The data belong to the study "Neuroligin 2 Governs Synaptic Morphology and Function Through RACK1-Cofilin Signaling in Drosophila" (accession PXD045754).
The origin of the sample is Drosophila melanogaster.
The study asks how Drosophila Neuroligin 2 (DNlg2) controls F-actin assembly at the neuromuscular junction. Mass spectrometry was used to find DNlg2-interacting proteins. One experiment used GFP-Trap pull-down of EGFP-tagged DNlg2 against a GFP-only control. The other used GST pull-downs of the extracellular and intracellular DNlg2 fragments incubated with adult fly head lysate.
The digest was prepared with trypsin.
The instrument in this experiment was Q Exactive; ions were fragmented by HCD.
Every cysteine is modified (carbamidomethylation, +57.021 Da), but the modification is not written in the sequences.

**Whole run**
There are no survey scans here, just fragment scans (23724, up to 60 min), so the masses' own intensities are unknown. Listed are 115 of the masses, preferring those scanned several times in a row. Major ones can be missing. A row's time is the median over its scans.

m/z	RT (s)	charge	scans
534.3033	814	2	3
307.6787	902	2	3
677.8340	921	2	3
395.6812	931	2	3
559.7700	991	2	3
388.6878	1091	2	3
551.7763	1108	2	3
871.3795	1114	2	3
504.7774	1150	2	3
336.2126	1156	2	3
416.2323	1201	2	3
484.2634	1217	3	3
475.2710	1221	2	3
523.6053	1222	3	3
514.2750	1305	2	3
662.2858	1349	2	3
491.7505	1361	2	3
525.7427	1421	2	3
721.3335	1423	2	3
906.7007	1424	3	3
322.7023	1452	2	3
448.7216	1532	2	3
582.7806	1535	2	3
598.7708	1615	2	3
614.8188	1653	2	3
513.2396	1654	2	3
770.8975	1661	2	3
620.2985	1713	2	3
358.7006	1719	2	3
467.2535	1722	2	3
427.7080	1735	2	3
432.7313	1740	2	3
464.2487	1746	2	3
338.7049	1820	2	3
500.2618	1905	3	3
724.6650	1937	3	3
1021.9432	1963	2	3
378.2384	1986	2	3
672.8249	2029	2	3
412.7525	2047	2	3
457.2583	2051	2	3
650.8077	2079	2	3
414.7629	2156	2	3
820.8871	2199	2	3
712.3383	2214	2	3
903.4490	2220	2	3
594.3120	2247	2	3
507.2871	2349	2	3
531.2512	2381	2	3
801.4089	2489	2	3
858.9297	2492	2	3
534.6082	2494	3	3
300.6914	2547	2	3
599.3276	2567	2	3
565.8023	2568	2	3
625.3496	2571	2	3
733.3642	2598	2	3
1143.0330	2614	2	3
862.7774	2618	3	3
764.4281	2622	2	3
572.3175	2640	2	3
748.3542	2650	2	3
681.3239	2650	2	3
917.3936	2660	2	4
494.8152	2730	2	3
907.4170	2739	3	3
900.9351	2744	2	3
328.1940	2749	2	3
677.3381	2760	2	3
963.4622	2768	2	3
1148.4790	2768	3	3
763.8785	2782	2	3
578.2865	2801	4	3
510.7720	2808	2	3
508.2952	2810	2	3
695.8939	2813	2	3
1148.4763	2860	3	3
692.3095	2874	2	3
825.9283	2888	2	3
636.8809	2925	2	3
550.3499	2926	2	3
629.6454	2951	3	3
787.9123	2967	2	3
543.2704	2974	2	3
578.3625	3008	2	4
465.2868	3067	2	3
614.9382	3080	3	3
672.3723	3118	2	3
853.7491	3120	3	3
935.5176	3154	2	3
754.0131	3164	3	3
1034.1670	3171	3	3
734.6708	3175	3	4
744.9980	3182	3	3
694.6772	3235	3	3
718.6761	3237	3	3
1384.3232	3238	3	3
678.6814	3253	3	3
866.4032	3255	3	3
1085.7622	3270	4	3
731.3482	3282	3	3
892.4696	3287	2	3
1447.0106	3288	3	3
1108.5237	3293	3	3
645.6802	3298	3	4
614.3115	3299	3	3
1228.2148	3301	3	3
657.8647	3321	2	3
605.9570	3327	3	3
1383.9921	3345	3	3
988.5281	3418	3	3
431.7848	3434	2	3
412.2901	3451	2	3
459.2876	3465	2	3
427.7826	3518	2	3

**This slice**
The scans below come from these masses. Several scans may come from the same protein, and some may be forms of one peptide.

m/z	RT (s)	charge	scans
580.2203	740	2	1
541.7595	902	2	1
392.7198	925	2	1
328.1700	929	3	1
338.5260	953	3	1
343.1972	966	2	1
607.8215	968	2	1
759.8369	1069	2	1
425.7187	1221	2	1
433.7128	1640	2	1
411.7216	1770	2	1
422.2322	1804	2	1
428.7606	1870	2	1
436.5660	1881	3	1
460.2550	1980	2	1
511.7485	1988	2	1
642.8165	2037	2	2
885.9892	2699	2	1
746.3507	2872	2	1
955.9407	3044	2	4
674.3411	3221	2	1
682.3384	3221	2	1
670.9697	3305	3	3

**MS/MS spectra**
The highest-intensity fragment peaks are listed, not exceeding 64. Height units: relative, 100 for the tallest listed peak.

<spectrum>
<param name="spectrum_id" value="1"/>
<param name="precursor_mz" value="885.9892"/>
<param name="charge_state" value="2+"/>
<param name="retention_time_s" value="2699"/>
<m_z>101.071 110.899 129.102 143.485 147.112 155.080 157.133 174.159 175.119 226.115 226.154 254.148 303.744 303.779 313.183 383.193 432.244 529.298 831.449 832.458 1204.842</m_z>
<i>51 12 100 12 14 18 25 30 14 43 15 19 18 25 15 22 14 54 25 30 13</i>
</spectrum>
Peak identities: no ion series assigned
Likeliest peptide: no confident match

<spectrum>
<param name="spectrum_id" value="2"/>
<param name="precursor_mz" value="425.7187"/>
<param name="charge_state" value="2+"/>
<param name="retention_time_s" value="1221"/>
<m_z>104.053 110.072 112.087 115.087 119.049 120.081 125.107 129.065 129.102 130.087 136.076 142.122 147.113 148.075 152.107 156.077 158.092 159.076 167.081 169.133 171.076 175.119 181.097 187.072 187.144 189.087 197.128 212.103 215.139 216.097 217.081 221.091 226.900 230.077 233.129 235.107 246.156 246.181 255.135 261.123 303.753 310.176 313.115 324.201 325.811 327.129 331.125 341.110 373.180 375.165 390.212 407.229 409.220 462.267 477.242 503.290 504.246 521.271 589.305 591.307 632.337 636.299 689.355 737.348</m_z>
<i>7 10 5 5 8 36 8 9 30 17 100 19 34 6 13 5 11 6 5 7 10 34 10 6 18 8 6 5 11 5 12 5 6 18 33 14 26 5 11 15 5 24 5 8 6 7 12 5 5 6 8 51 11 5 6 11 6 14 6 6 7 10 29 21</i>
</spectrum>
Peak identities: 147.11 = y1 +K, 310.18 = y2 +Y, 407.23 = y3 +P, 521.27 = y4 +N, 636.30 = y5 +D, 737.35 = y6 +T, 215.14 = b2 +LT, 129.10 = y1-H2O, 130.09 = y1-NH3, 504.25 = y4-NH3, 197.13 = b2-H2O, 187.14 = a2, 313.12 = int TDN-H2O, 327.13 = int DNP, 331.13 = int TDN, 375.17 = int NPY, 136.08 = Y immonium
Likeliest peptide: LTDNPYK (prob. 99%)
Protein: NADH dehydrogenase [ubiquinone] 1 alpha subcomplex subunit 1 (ND-MWFE, A8DYC4)

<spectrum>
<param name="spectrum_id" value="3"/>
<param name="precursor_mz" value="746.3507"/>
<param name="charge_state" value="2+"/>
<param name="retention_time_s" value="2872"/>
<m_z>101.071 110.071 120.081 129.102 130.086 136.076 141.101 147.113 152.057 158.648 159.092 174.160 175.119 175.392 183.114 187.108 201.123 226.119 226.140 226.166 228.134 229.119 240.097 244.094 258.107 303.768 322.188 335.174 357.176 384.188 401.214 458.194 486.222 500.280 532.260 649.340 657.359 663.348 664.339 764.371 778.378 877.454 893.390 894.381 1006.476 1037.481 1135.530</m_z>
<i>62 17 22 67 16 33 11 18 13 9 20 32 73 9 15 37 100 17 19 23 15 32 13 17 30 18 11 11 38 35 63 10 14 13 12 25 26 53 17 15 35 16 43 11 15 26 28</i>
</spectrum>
Peak identities: 175.12 = y1 +R, 401.21 = y3 +PE, 500.28 = y4 +V, 663.35 = y5 +Y, 778.38 = y6 +D, 893.39 = y7 +D, 1006.48 = y8 +I, 1135.53 = y9 +E, 229.12 = b2 +DL, 357.18 = b3 +Q, 486.22 = b4 +E, 384.19 = y3-NH3, 201.12 = a2, 240.10 = int QE-H2O, 258.11 = int QE, 101.07 = Q immonium, 136.08 = Y immonium
Likeliest peptide: DLQEIDDYVPER (prob. 99%)
Protein: Uncharacterized protein, isoform B (Spar, M9PDX2)

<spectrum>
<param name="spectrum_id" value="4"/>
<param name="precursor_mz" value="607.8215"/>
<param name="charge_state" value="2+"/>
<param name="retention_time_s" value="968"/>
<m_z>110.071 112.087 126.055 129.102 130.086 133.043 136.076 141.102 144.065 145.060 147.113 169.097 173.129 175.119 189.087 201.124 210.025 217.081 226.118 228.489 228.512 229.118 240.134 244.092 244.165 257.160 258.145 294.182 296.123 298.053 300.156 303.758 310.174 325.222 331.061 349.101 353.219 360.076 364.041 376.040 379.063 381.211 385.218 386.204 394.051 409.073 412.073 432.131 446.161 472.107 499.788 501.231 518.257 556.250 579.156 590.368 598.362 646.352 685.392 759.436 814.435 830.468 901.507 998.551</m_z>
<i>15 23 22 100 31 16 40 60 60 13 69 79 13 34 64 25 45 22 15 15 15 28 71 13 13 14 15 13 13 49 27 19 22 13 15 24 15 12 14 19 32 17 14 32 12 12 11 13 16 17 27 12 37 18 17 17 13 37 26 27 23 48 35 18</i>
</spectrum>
Peak identities: 147.11 = y1 +K, 518.26 = y4 +DQQ, 646.35 = y5 +K, 759.44 = y6 +L, 830.47 = y7 +A, 901.51 = y8 +A, 998.55 = y9 +P, 499.79 = y9²⁺, 217.08 = b2 +DT, 129.10 = y1-H2O, 130.09 = y1-NH3, 257.16 = y2-H2O, 258.15 = y2-NH3, 385.22 = y3-H2O, 386.20 = y3-NH3, 501.23 = y4-NH3, 296.12 = b3-H2O, 189.09 = a2, 240.13 = int PAA, 353.22 = int PAAL
Likeliest peptide: DTPAALKDQQK (prob. 99%)
Protein: Trehalose 6-phosphate phosphatase (Tpp, C9QPE7)

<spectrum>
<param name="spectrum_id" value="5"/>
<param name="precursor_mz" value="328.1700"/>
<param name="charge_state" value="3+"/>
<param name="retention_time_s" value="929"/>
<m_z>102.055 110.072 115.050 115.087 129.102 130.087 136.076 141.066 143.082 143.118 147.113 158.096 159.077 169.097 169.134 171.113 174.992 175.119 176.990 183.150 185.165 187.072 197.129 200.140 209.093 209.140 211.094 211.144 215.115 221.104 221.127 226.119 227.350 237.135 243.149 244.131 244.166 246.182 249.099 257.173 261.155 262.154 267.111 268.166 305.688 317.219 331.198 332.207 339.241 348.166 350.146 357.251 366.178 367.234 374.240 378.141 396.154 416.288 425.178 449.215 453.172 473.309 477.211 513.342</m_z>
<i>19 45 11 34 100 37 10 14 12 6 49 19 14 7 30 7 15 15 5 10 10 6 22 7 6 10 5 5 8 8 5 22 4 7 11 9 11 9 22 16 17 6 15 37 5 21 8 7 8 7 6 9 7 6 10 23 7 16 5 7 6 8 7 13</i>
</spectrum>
Peak identities: 147.11 = y1 +K, 261.16 = y2 +N, 374.24 = y3 +L, 473.31 = y4 +V, 305.69 = y5²⁺ +H, 115.05 = b2 +GG, 129.10 = y1-H2O, 130.09 = y1-NH3, 244.13 = y2-NH3, 348.17 = int EHV-H2O, 366.18 = int EHV, 378.14 = int EEH-H2O, 396.15 = int EEH, 453.17 = int GEEH, 102.06 = E immonium, 110.07 = H immonium
Likeliest peptide: GGEEHVLNK (prob. 99%)
Protein: Larval serum protein 2 (Lsp2, Q24388)

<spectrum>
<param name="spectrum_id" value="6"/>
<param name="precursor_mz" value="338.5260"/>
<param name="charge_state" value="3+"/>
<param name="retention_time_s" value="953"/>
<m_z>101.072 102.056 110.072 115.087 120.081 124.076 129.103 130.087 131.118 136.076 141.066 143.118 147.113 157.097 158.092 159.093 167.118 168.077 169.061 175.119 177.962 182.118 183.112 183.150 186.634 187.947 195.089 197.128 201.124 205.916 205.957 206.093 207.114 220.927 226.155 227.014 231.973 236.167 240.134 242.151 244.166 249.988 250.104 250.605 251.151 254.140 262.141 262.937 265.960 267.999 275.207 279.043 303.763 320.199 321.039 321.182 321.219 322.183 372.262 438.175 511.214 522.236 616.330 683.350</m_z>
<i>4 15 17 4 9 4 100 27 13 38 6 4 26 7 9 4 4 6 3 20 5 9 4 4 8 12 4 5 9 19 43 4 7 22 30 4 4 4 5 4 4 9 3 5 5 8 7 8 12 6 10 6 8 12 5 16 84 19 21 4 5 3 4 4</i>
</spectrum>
Peak identities: 147.11 = y1 +K, 275.21 = y2 +K, 372.26 = y3 +P, 186.63 = y3²⁺, 616.33 = y5 +ED, 242.15 = b2 +LQ, 129.10 = y1-H2O, 130.09 = y1-NH3, 101.07 = Q immonium, 102.06 = E immonium
Likeliest peptide: LQGVEDPKK (prob. 90%)
Protein: Dynein light intermediate chain (Dlic, Q9VZ20)

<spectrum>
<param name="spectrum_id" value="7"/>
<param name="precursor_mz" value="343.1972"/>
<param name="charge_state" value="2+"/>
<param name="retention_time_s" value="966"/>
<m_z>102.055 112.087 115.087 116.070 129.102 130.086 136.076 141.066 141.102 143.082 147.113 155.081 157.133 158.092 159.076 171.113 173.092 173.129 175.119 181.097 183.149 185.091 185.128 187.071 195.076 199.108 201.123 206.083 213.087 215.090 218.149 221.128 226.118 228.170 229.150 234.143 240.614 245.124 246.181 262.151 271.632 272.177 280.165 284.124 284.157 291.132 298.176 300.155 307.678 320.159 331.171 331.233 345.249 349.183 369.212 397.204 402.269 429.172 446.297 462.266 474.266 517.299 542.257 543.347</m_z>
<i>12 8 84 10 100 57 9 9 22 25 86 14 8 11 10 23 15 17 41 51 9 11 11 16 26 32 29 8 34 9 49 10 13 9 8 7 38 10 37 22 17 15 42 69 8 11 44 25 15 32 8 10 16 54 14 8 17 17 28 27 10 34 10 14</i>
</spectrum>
Peak identities: 147.11 = y1 +K, 218.15 = y2 +A, 331.23 = y3 +L, 402.27 = y4 +A, 517.30 = y5 +D, 307.68 = y6²⁺ +P, 284.12 = b3 +APD, 129.10 = y1-H2O, 130.09 = y1-NH3, 201.12 = y2-NH3, 141.10 = a2, 300.16 = int DAL, 397.20 = int PDAL
Likeliest peptide: APDALAK (prob. 99%)
Protein: Cytoplasmic aconitate hydratase (C7LA95)

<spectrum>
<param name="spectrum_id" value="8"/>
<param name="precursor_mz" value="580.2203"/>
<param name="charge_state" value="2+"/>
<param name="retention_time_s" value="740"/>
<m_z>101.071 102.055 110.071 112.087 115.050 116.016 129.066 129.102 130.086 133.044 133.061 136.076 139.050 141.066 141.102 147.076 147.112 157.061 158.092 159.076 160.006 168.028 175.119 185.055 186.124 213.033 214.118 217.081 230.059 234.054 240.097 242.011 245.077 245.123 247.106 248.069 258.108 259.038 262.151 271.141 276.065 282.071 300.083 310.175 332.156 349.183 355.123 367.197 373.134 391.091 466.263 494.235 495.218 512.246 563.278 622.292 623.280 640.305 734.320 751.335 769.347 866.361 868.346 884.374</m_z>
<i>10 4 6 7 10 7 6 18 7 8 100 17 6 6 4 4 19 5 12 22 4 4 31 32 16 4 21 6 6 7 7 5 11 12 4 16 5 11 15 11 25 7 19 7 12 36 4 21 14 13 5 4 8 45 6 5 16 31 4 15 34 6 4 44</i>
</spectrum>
Peak identities: 175.12 = y1 +R, 262.15 = y2 +S, 349.18 = y3 +S, 512.25 = y4 +Y, 640.31 = y5 +Q, 769.35 = y6 +E, 884.37 = y7 +D, 276.07 = b2 +DC, 391.09 = b3 +D, 158.09 = y1-NH3, 245.12 = y2-NH3, 332.16 = y3-NH3, 494.24 = y4-H2O, 495.22 = y4-NH3, 622.29 = y5-H2O, 623.28 = y5-NH3, 751.34 = y6-H2O, 866.36 = y7-H2O, 248.07 = a2, 217.08 = int DE-CO, 240.10 = int EQ-H2O, 245.08 = int DE, 258.11 = int EQ, 355.12 = int DEQ-H2O, 373.13 = int DEQ, 101.07 = Q immonium, 102.06 = E immonium, 112.09 = R-NH3 immonium, 133.04 = C(cam) immonium, 136.08 = Y immonium
Likeliest peptide: DCDEQYSSR (prob. 99%)
Protein: GEO08076p1 (Dmel\CG7781, Q9VLP2)

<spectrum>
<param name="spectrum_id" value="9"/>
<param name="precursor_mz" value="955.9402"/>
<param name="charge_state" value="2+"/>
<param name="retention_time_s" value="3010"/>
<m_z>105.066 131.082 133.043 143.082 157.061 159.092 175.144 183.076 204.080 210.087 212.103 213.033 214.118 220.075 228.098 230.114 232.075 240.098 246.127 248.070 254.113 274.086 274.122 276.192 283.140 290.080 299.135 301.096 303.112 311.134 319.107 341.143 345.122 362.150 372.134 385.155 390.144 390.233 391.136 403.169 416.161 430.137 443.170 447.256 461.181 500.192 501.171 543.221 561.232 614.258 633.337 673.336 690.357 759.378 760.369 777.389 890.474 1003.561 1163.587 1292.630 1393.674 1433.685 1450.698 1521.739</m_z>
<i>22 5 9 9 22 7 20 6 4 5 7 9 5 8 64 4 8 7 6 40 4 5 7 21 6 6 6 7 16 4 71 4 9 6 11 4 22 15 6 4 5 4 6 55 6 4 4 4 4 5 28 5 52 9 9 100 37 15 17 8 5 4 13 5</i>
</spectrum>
Peak identities: no ion series assigned
Likeliest peptide: not identified

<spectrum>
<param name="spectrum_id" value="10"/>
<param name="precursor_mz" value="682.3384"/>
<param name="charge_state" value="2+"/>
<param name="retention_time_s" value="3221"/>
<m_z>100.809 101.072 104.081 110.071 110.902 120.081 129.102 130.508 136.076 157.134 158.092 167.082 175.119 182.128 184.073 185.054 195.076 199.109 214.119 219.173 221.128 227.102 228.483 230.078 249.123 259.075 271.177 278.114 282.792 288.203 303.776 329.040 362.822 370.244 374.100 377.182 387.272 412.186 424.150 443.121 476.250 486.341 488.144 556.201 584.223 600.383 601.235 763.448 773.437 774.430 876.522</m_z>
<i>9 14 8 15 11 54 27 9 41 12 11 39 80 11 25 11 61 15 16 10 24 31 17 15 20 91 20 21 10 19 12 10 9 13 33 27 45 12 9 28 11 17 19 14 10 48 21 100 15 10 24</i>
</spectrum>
Peak identities: 175.12 = y1 +R, 288.20 = y2 +I, 387.27 = y3 +V, 486.34 = y4 +V, 600.38 = y5 +N, 763.45 = y6 +Y, 876.52 = y7 +I, 259.08 = b2 +[-17.0265]-QM[+15.9949], 374.10 = b3 +D, 488.14 = b4 +N, 601.24 = b5 +I, 158.09 = y1-NH3, 271.18 = y2-NH3, 370.24 = y3-NH3, 195.08 = b2-CH4SO, 424.15 = b4-CH4SO, 214.12 = int NV, 230.08 = int DN, 278.11 = int YN, 377.18 = int YNV, 476.25 = int YNVV, 101.07 = Q immonium, 136.08 = Y immonium
Likeliest peptide: [-17.0265]-QM[+15.9949]DNIYNVVIR (prob. 99%)
Protein: Larval serum protein 2 (Lsp2, Q24388)

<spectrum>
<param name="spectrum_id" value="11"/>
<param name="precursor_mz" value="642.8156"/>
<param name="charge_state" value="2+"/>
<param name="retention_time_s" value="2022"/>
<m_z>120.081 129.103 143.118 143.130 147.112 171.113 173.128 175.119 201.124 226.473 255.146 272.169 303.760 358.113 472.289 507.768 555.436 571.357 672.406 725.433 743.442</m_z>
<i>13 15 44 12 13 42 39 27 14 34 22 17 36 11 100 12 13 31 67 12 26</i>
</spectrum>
Peak identities: no ion series assigned
Likeliest peptide: no peptide assigned

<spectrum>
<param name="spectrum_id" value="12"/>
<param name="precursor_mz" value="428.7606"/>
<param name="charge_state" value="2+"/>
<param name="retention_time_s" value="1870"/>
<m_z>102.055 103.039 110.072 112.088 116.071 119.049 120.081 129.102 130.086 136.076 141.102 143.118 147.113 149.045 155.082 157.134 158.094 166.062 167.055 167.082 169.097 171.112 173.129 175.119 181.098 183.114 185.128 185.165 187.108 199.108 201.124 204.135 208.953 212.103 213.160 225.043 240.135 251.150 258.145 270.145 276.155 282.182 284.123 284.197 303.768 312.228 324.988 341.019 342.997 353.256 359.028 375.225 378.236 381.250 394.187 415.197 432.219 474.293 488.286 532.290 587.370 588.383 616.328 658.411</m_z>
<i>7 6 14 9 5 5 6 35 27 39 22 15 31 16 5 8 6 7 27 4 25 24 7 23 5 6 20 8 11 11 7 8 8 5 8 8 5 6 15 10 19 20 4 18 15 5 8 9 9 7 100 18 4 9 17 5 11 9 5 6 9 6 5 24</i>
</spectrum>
Peak identities: 147.11 = y1 +K, 276.16 = y2 +E, 375.23 = y3 +V, 474.29 = y4 +V, 587.37 = y5 +L, 658.41 = y6 +A, 378.24 = y7²⁺ +P, 199.11 = b2 +TP, 270.15 = b3 +A, 129.10 = y1-H2O, 130.09 = y1-NH3, 258.15 = y2-H2O, 181.10 = b2-H2O, 171.11 = a2, 282.18 = int PAL, 284.20 = int ALV, 312.23 = int LVV, 381.25 = int PALV, 102.06 = E immonium
Likeliest peptide: TPALVVEK (prob. 99%)
Protein: Dynein light intermediate chain (Dlic, Q9VZ20)

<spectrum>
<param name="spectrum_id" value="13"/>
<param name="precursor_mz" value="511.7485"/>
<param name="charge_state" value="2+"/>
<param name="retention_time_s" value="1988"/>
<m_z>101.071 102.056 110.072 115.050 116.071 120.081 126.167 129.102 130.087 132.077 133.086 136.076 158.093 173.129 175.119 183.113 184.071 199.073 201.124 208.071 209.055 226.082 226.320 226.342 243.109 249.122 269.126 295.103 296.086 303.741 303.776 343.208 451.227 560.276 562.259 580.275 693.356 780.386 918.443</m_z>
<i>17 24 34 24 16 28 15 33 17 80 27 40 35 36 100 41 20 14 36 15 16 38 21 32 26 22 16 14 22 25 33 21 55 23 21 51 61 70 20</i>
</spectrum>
Peak identities: 175.12 = y1 +R, 451.23 = y3 +FE, 580.28 = y4 +E, 693.36 = y5 +L, 780.39 = y6 +S, 243.11 = b2 +NQ, 158.09 = y1-NH3, 562.26 = y4-H2O, 226.08 = b2-NH3, 101.07 = Q immonium, 102.06 = E immonium, 120.08 = F immonium
Likeliest peptide: NQSLEFER (prob. 99%)
Protein: Cytoplasmic aconitate hydratase (C7LA95)

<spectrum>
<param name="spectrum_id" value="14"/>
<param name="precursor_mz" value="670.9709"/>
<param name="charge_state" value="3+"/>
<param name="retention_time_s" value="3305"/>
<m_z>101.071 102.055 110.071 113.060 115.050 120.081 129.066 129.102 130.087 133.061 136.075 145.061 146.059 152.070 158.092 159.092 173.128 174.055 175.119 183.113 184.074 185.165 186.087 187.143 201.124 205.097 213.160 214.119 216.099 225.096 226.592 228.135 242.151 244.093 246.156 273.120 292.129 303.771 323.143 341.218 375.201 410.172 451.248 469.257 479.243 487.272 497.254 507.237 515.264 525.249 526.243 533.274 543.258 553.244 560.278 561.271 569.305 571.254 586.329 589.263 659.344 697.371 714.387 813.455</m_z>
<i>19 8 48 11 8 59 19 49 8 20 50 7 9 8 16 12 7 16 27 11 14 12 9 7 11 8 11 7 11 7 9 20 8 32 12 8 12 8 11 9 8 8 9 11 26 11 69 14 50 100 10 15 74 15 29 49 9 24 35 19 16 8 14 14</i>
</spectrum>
Peak identities: no ion series assigned
Likeliest peptide: none found

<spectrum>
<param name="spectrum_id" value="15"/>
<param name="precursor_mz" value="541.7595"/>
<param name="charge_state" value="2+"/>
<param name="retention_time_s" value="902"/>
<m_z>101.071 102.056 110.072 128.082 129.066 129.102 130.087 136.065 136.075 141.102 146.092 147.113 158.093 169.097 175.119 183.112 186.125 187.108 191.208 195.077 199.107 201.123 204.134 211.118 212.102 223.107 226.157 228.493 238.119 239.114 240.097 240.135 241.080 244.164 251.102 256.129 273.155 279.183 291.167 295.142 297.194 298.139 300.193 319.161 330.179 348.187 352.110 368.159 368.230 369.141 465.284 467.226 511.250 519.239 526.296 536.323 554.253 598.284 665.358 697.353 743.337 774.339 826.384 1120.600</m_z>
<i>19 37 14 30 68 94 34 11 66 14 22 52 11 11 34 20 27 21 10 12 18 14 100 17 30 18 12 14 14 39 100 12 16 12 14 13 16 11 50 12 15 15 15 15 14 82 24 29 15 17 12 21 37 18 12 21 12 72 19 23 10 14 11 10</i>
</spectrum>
Peak identities: 147.11 = y1 +K, 204.13 = y2 +G, 291.17 = y3 +S, 348.19 = y4 +G, 511.25 = y5 +Y, 256.13 = y5²⁺, 598.28 = y6 +S, 697.35 = y7 +V, 129.10 = y1-H2O, 130.09 = y1-NH3, 186.13 = y2-H2O, 187.11 = y2-NH3, 273.16 = y3-H2O, 330.18 = y4-H2O, 239.11 = b2-H2O, 240.10 = b2-NH3, 368.16 = b3-H2O, 369.14 = b3-NH3, 467.23 = b4-H2O, 554.25 = b5-H2O, 774.34 = b7-H2O, 101.07 = a1, 223.11 = int SY-CO, 251.10 = int SY, 102.06 = E immonium, 136.08 = Y immonium
Likeliest peptide: QQEVSYGSGK (prob. 99%)
Protein: Jabba, isoform C (Jabba, B7YZK5)
Another precursor seems to contribute: KPAPAAEPESEAEDGK (3+), giving 226.16 = b2, 297.19 = b3, 319.16 = y3, 465.28 = b5, 519.24 = y5, 536.32 = b6, 665.36 = b7

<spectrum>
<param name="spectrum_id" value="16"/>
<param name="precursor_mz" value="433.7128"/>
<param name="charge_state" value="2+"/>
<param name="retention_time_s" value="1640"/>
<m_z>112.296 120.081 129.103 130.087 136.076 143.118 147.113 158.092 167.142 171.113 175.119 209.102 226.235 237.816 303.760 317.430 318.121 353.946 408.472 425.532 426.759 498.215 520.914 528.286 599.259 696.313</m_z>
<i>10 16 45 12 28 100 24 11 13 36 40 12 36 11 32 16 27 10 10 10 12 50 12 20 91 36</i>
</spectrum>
Peak identities: 175.12 = y1 +R, 498.22 = y3 +YC, 599.26 = y4 +T, 696.31 = y5 +P, 171.11 = b2 +GI, 158.09 = y1-NH3, 318.12 = y2-NH3, 143.12 = a2, 136.08 = Y immonium
Likeliest peptide: GIPTYCR (prob. 95%)
Protein: GEO08076p1 (Dmel\CG7781, Q9VLP2)

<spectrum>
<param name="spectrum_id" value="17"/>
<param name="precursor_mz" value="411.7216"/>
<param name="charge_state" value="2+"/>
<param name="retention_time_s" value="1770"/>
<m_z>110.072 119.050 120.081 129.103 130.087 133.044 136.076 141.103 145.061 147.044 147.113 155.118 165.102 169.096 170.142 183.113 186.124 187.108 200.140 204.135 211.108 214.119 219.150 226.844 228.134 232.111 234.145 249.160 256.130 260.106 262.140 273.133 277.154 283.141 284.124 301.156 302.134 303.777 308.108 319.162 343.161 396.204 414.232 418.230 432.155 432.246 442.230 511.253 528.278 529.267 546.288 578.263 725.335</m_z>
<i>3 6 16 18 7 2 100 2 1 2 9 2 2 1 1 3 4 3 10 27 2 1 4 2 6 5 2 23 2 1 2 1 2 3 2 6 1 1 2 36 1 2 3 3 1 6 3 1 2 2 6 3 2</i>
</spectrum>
Peak identities: 147.11 = y1 +K, 204.14 = y2 +G, 319.16 = y3 +N[+0.9840], 432.25 = y4 +L, 546.29 = y5 +N, 277.15 = b2 +YI, 129.10 = y1-H2O, 130.09 = y1-NH3, 186.12 = y2-H2O, 187.11 = y2-NH3, 302.13 = y3-NH3, 529.27 = y5-NH3, 249.16 = a2, 200.14 = int IN-CO, 228.13 = int IN, 343.16 = int NLN[+0.9840], 136.08 = Y immonium
Likeliest peptide: YINLN[+0.9840]GK (prob. 99%)
Protein: Heterogeneous nuclear ribonucleoprotein 27C (Hrb27C, P48809)

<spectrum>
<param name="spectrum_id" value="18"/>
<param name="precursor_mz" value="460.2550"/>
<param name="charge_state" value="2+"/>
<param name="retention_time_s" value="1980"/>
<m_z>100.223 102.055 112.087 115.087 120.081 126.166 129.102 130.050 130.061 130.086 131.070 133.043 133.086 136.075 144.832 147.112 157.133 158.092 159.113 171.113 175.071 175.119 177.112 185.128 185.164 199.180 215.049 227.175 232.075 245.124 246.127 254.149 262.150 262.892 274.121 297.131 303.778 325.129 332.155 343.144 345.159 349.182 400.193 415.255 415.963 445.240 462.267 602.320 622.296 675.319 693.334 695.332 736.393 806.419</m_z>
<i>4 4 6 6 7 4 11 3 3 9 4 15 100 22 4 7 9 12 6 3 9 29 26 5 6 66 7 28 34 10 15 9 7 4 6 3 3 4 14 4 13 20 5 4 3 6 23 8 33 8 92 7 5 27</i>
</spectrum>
Peak identities: 175.12 = y1 +R, 262.15 = y2 +S, 349.18 = y3 +S, 462.27 = y4 +I, 622.30 = y5 +C, 693.33 = y6 +A, 806.42 = y7 +L, 227.18 = b2 +IL, 158.09 = y1-NH3, 245.12 = y2-NH3, 332.16 = y3-NH3, 445.24 = y4-NH3, 675.32 = y6-H2O, 199.18 = a2, 157.13 = int LA-CO, 175.07 = int SS, 185.13 = int LA, 232.08 = int AC, 246.13 = int CI-CO, 274.12 = int CI, 345.16 = int LAC, 112.09 = R-NH3 immonium, 133.04 = C(cam) immonium
Likeliest peptide: ILACISSR (prob. 99%)
Protein: Small ribosomal subunit protein eS8 (RpS8, Q8MLY8)

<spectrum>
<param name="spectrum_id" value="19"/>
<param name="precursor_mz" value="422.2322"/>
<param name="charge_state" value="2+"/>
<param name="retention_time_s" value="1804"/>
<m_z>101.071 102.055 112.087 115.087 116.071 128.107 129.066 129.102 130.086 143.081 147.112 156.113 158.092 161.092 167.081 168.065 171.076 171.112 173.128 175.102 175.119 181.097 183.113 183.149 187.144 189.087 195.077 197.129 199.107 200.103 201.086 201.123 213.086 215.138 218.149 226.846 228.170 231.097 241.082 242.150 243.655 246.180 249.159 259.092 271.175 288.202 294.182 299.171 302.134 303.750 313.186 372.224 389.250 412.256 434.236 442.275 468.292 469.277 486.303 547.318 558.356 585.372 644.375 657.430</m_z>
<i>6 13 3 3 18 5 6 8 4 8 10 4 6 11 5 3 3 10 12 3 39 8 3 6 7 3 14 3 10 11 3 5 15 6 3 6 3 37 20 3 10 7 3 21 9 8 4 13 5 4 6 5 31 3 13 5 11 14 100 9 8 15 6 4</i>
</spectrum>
Peak identities: 175.12 = y1 +R, 288.20 = y2 +I, 389.25 = y3 +T, 486.30 = y4 +P, 243.66 = y4²⁺, 585.37 = y5 +V, 259.09 = b2 +EE, 158.09 = y1-NH3, 271.18 = y2-NH3, 372.22 = y3-NH3, 468.29 = y4-H2O, 469.28 = y4-NH3, 241.08 = b2-H2O, 102.06 = a1, 231.10 = a2, 171.11 = int PT-CO, 181.10 = int PT-H2O, 187.14 = int TI-CO, 197.13 = int VP, 199.11 = int PT, 215.14 = int TI, 112.09 = R-NH3 immonium
Likeliest peptide: EEVPTIR (prob. 99%)
Protein: Protein disulfide-isomerase (Pdi, P54399)

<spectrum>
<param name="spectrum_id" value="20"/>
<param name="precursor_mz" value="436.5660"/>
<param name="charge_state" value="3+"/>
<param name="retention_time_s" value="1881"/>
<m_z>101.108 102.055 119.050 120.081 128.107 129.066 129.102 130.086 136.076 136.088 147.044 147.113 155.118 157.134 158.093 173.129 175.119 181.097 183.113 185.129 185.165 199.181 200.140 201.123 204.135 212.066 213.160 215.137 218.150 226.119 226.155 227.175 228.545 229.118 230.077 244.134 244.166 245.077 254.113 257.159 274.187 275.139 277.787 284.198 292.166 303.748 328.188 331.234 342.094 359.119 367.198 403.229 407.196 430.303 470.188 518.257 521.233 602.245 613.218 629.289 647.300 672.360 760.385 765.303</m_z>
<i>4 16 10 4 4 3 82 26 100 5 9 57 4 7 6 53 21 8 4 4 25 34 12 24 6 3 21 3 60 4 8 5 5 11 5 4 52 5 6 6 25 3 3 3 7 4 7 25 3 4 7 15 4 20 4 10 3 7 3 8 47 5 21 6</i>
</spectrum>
Peak identities: 147.11 = y1 +K, 218.15 = y2 +A, 331.23 = y3 +I, 430.30 = y4 +V, 292.17 = b2 +YK, 407.20 = b3 +D, 521.23 = b4 +N, 765.30 = b6 +ED, 129.10 = y1-H2O, 130.09 = y1-NH3, 200.14 = y2-H2O, 201.12 = y2-NH3, 275.14 = b2-NH3, 284.20 = int VIA, 328.19 = int DIV, 359.12 = int DNE, 101.11 = K immonium, 102.06 = E immonium, 136.08 = Y immonium
Likeliest peptide: YKDNEDIVIAK (prob. 99%)
Protein: Protein disulfide-isomerase (Pdi, P54399)

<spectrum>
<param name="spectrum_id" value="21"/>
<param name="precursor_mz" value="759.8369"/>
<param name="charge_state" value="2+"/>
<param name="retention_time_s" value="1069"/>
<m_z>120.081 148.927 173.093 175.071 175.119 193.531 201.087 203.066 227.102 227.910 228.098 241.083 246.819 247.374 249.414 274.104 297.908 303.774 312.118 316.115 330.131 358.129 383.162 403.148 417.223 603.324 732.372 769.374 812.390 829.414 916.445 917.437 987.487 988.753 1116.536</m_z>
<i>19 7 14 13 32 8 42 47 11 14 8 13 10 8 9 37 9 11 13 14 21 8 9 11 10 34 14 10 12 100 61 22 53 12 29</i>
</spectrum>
Peak identities: 175.12 = y1 +R, 417.22 = y3 +NQ, 603.32 = y5 +SV, 732.37 = y6 +E, 829.41 = y7 +P, 916.45 = y8 +S, 987.49 = y9 +A, 1116.54 = y10 +E, 203.07 = b2 +SD, 274.10 = b3 +A, 403.15 = b4 +E, 812.39 = y7-NH3, 175.07 = a2, 173.09 = int AE-CO, 201.09 = int AE, 227.10 = int PE, 312.12 = int AEE-H2O, 316.12 = int DAE, 330.13 = int AEE
Likeliest peptide: SDAEEASPESVNQR (prob. 99%)
Protein: GH14572p (Gbp2, Q7K533)

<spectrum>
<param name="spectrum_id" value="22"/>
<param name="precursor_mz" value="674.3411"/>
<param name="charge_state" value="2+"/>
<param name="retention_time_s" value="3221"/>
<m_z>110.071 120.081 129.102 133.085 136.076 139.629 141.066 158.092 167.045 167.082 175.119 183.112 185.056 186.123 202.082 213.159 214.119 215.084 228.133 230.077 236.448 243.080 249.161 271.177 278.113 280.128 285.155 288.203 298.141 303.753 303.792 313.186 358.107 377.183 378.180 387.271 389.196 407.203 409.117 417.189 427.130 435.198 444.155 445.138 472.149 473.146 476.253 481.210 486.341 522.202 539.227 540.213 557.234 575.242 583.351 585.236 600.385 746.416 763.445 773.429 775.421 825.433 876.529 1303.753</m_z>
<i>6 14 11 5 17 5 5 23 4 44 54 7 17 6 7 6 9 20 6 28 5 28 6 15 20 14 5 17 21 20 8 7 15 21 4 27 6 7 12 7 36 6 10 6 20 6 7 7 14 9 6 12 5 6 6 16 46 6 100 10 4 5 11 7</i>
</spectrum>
Relative to scan 10, the neutral mass is about 15.99 Da lighter. The peaks in common include that scan's y1, y2, y3, y4, y5, y6 and y7. Moved by the same mass: scan 10's b2 to 243.08, b3 to 358.11, b4 to 472.15, b5 to 585.24.
Peak identities: 175.12 = y1 +R, 288.20 = y2 +I, 387.27 = y3 +V, 486.34 = y4 +V, 600.39 = y5 +N, 763.45 = y6 +Y, 876.53 = y7 +I, 243.08 = b2 +[-17.0265]-QM, 358.11 = b3 +D, 472.15 = b4 +N, 585.24 = b5 +I, 158.09 = y1-NH3, 271.18 = y2-NH3, 583.35 = y5-NH3, 746.42 = y6-NH3, 215.08 = a2, 444.16 = a4, 186.12 = int NV-CO, 202.08 = int DN-CO, 213.16 = int VI, 214.12 = int NV, 228.13 = int NI, 230.08 = int DN, 278.11 = int YN, 313.19 = int NVV, 377.18 = int YNV, 476.25 = int YNVV, 136.08 = Y immonium
Likeliest peptide: [-17.0265]-QMDNIYNVVIR (prob. 99%)
Protein: Larval serum protein 2 (Lsp2, Q24388)

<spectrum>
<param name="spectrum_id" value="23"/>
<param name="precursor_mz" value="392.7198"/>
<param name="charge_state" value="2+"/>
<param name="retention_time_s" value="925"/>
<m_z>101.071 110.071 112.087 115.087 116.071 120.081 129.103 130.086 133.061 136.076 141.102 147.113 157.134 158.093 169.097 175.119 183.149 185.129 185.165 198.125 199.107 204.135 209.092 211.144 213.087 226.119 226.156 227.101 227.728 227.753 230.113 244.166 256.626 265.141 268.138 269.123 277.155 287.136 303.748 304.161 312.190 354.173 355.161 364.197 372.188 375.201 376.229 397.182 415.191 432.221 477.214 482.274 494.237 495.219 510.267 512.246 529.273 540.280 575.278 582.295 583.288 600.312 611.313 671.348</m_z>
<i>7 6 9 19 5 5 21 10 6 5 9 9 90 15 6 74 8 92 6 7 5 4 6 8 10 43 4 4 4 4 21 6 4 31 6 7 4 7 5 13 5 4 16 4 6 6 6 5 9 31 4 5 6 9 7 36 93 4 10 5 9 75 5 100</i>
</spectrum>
Peak identities: 175.12 = y1 +R, 304.16 = y2 +E, 432.22 = y3 +Q, 529.27 = y4 +P, 265.14 = y4²⁺, 600.31 = y5 +A, 671.35 = y6 +A, 185.13 = b2 +IA, 158.09 = y1-NH3, 287.14 = y2-NH3, 415.19 = y3-NH3, 512.25 = y4-NH3, 256.63 = y4-NH3²⁺, 582.30 = y5-H2O, 583.29 = y5-NH3, 157.13 = a2, 141.10 = int AP-CO, 169.10 = int AP, 198.13 = int PQ-CO, 226.12 = int PQ, 355.16 = int PQE, 101.07 = Q immonium, 112.09 = R-NH3 immonium
Likeliest peptide: IAAPQER (prob. 99%)
Protein: Actin-related protein 1 (Arp1, P45889)

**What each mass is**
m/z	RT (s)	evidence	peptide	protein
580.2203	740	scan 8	DCDEQYSSR	GEO08076p1 (Q9VLP2)
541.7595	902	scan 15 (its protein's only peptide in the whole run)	QQEVSYGSGK	Jabba (rests on one peptide)
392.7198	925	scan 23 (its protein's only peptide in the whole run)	IAAPQER	Arp1 (rests on one peptide)
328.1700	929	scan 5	GGEEHVLNK	Lsp2
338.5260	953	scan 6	LQGVEDPKK	Dlic
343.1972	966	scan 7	APDALAK	Cytoplasmic aconitate hydratase (C7LA95)
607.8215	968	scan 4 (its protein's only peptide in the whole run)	DTPAALKDQQK	Tpp (rests on one peptide)
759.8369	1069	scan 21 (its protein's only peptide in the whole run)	SDAEEASPESVNQR	Gbp2 (rests on one peptide)
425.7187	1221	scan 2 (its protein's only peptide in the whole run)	LTDNPYK	ND-MWFE (rests on one peptide)
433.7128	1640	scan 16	GIPTYCR	GEO08076p1 (Q9VLP2)
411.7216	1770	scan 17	YINLN[+0.9840]GK	Hrb27C
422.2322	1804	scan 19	EEVPTIR	Pdi
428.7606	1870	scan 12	TPALVVEK	Dlic
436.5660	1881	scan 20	YKDNEDIVIAK	Pdi
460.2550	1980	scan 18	ILACISSR	RpS8
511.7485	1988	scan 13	NQSLEFER	Cytoplasmic aconitate hydratase (C7LA95)
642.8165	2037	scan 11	unassigned	-
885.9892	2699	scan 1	unassigned	-
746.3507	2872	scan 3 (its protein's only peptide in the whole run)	DLQEIDDYVPER	Spar (rests on one peptide)
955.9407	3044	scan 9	unassigned	-
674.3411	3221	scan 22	[-17.0265]-QMDNIYNVVIR	Lsp2
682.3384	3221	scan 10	[-17.0265]-QM[+15.9949]DNIYNVVIR	Lsp2
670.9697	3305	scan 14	unassigned	-

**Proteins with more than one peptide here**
- Scans 5, 10 and 22: 2 peptides of Larval serum protein 2 (Lsp2, Q24388). These scans cover residues 192-202 and 244-252 of its 701 residues.
- Scans 6 and 12: 2 peptides of Dynein light intermediate chain (Dlic, Q9VZ20). These scans cover residues 69-77 and 293-300 of its 493 residues.
- Scans 7 and 13: 2 peptides of Cytoplasmic aconitate hydratase (C7LA95). These scans cover residues 172-186 of its 932 residues.
- Scans 8 and 16: 2 peptides of GEO08076p1 (Dmel\CG7781, Q9VLP2). These scans cover residues 47-55 and 58-64 of its 147 residues.
- Scans 19 and 20: 2 peptides of Protein disulfide-isomerase (Pdi, P54399). These scans cover residues 310-316 and 414-424 of its 496 residues.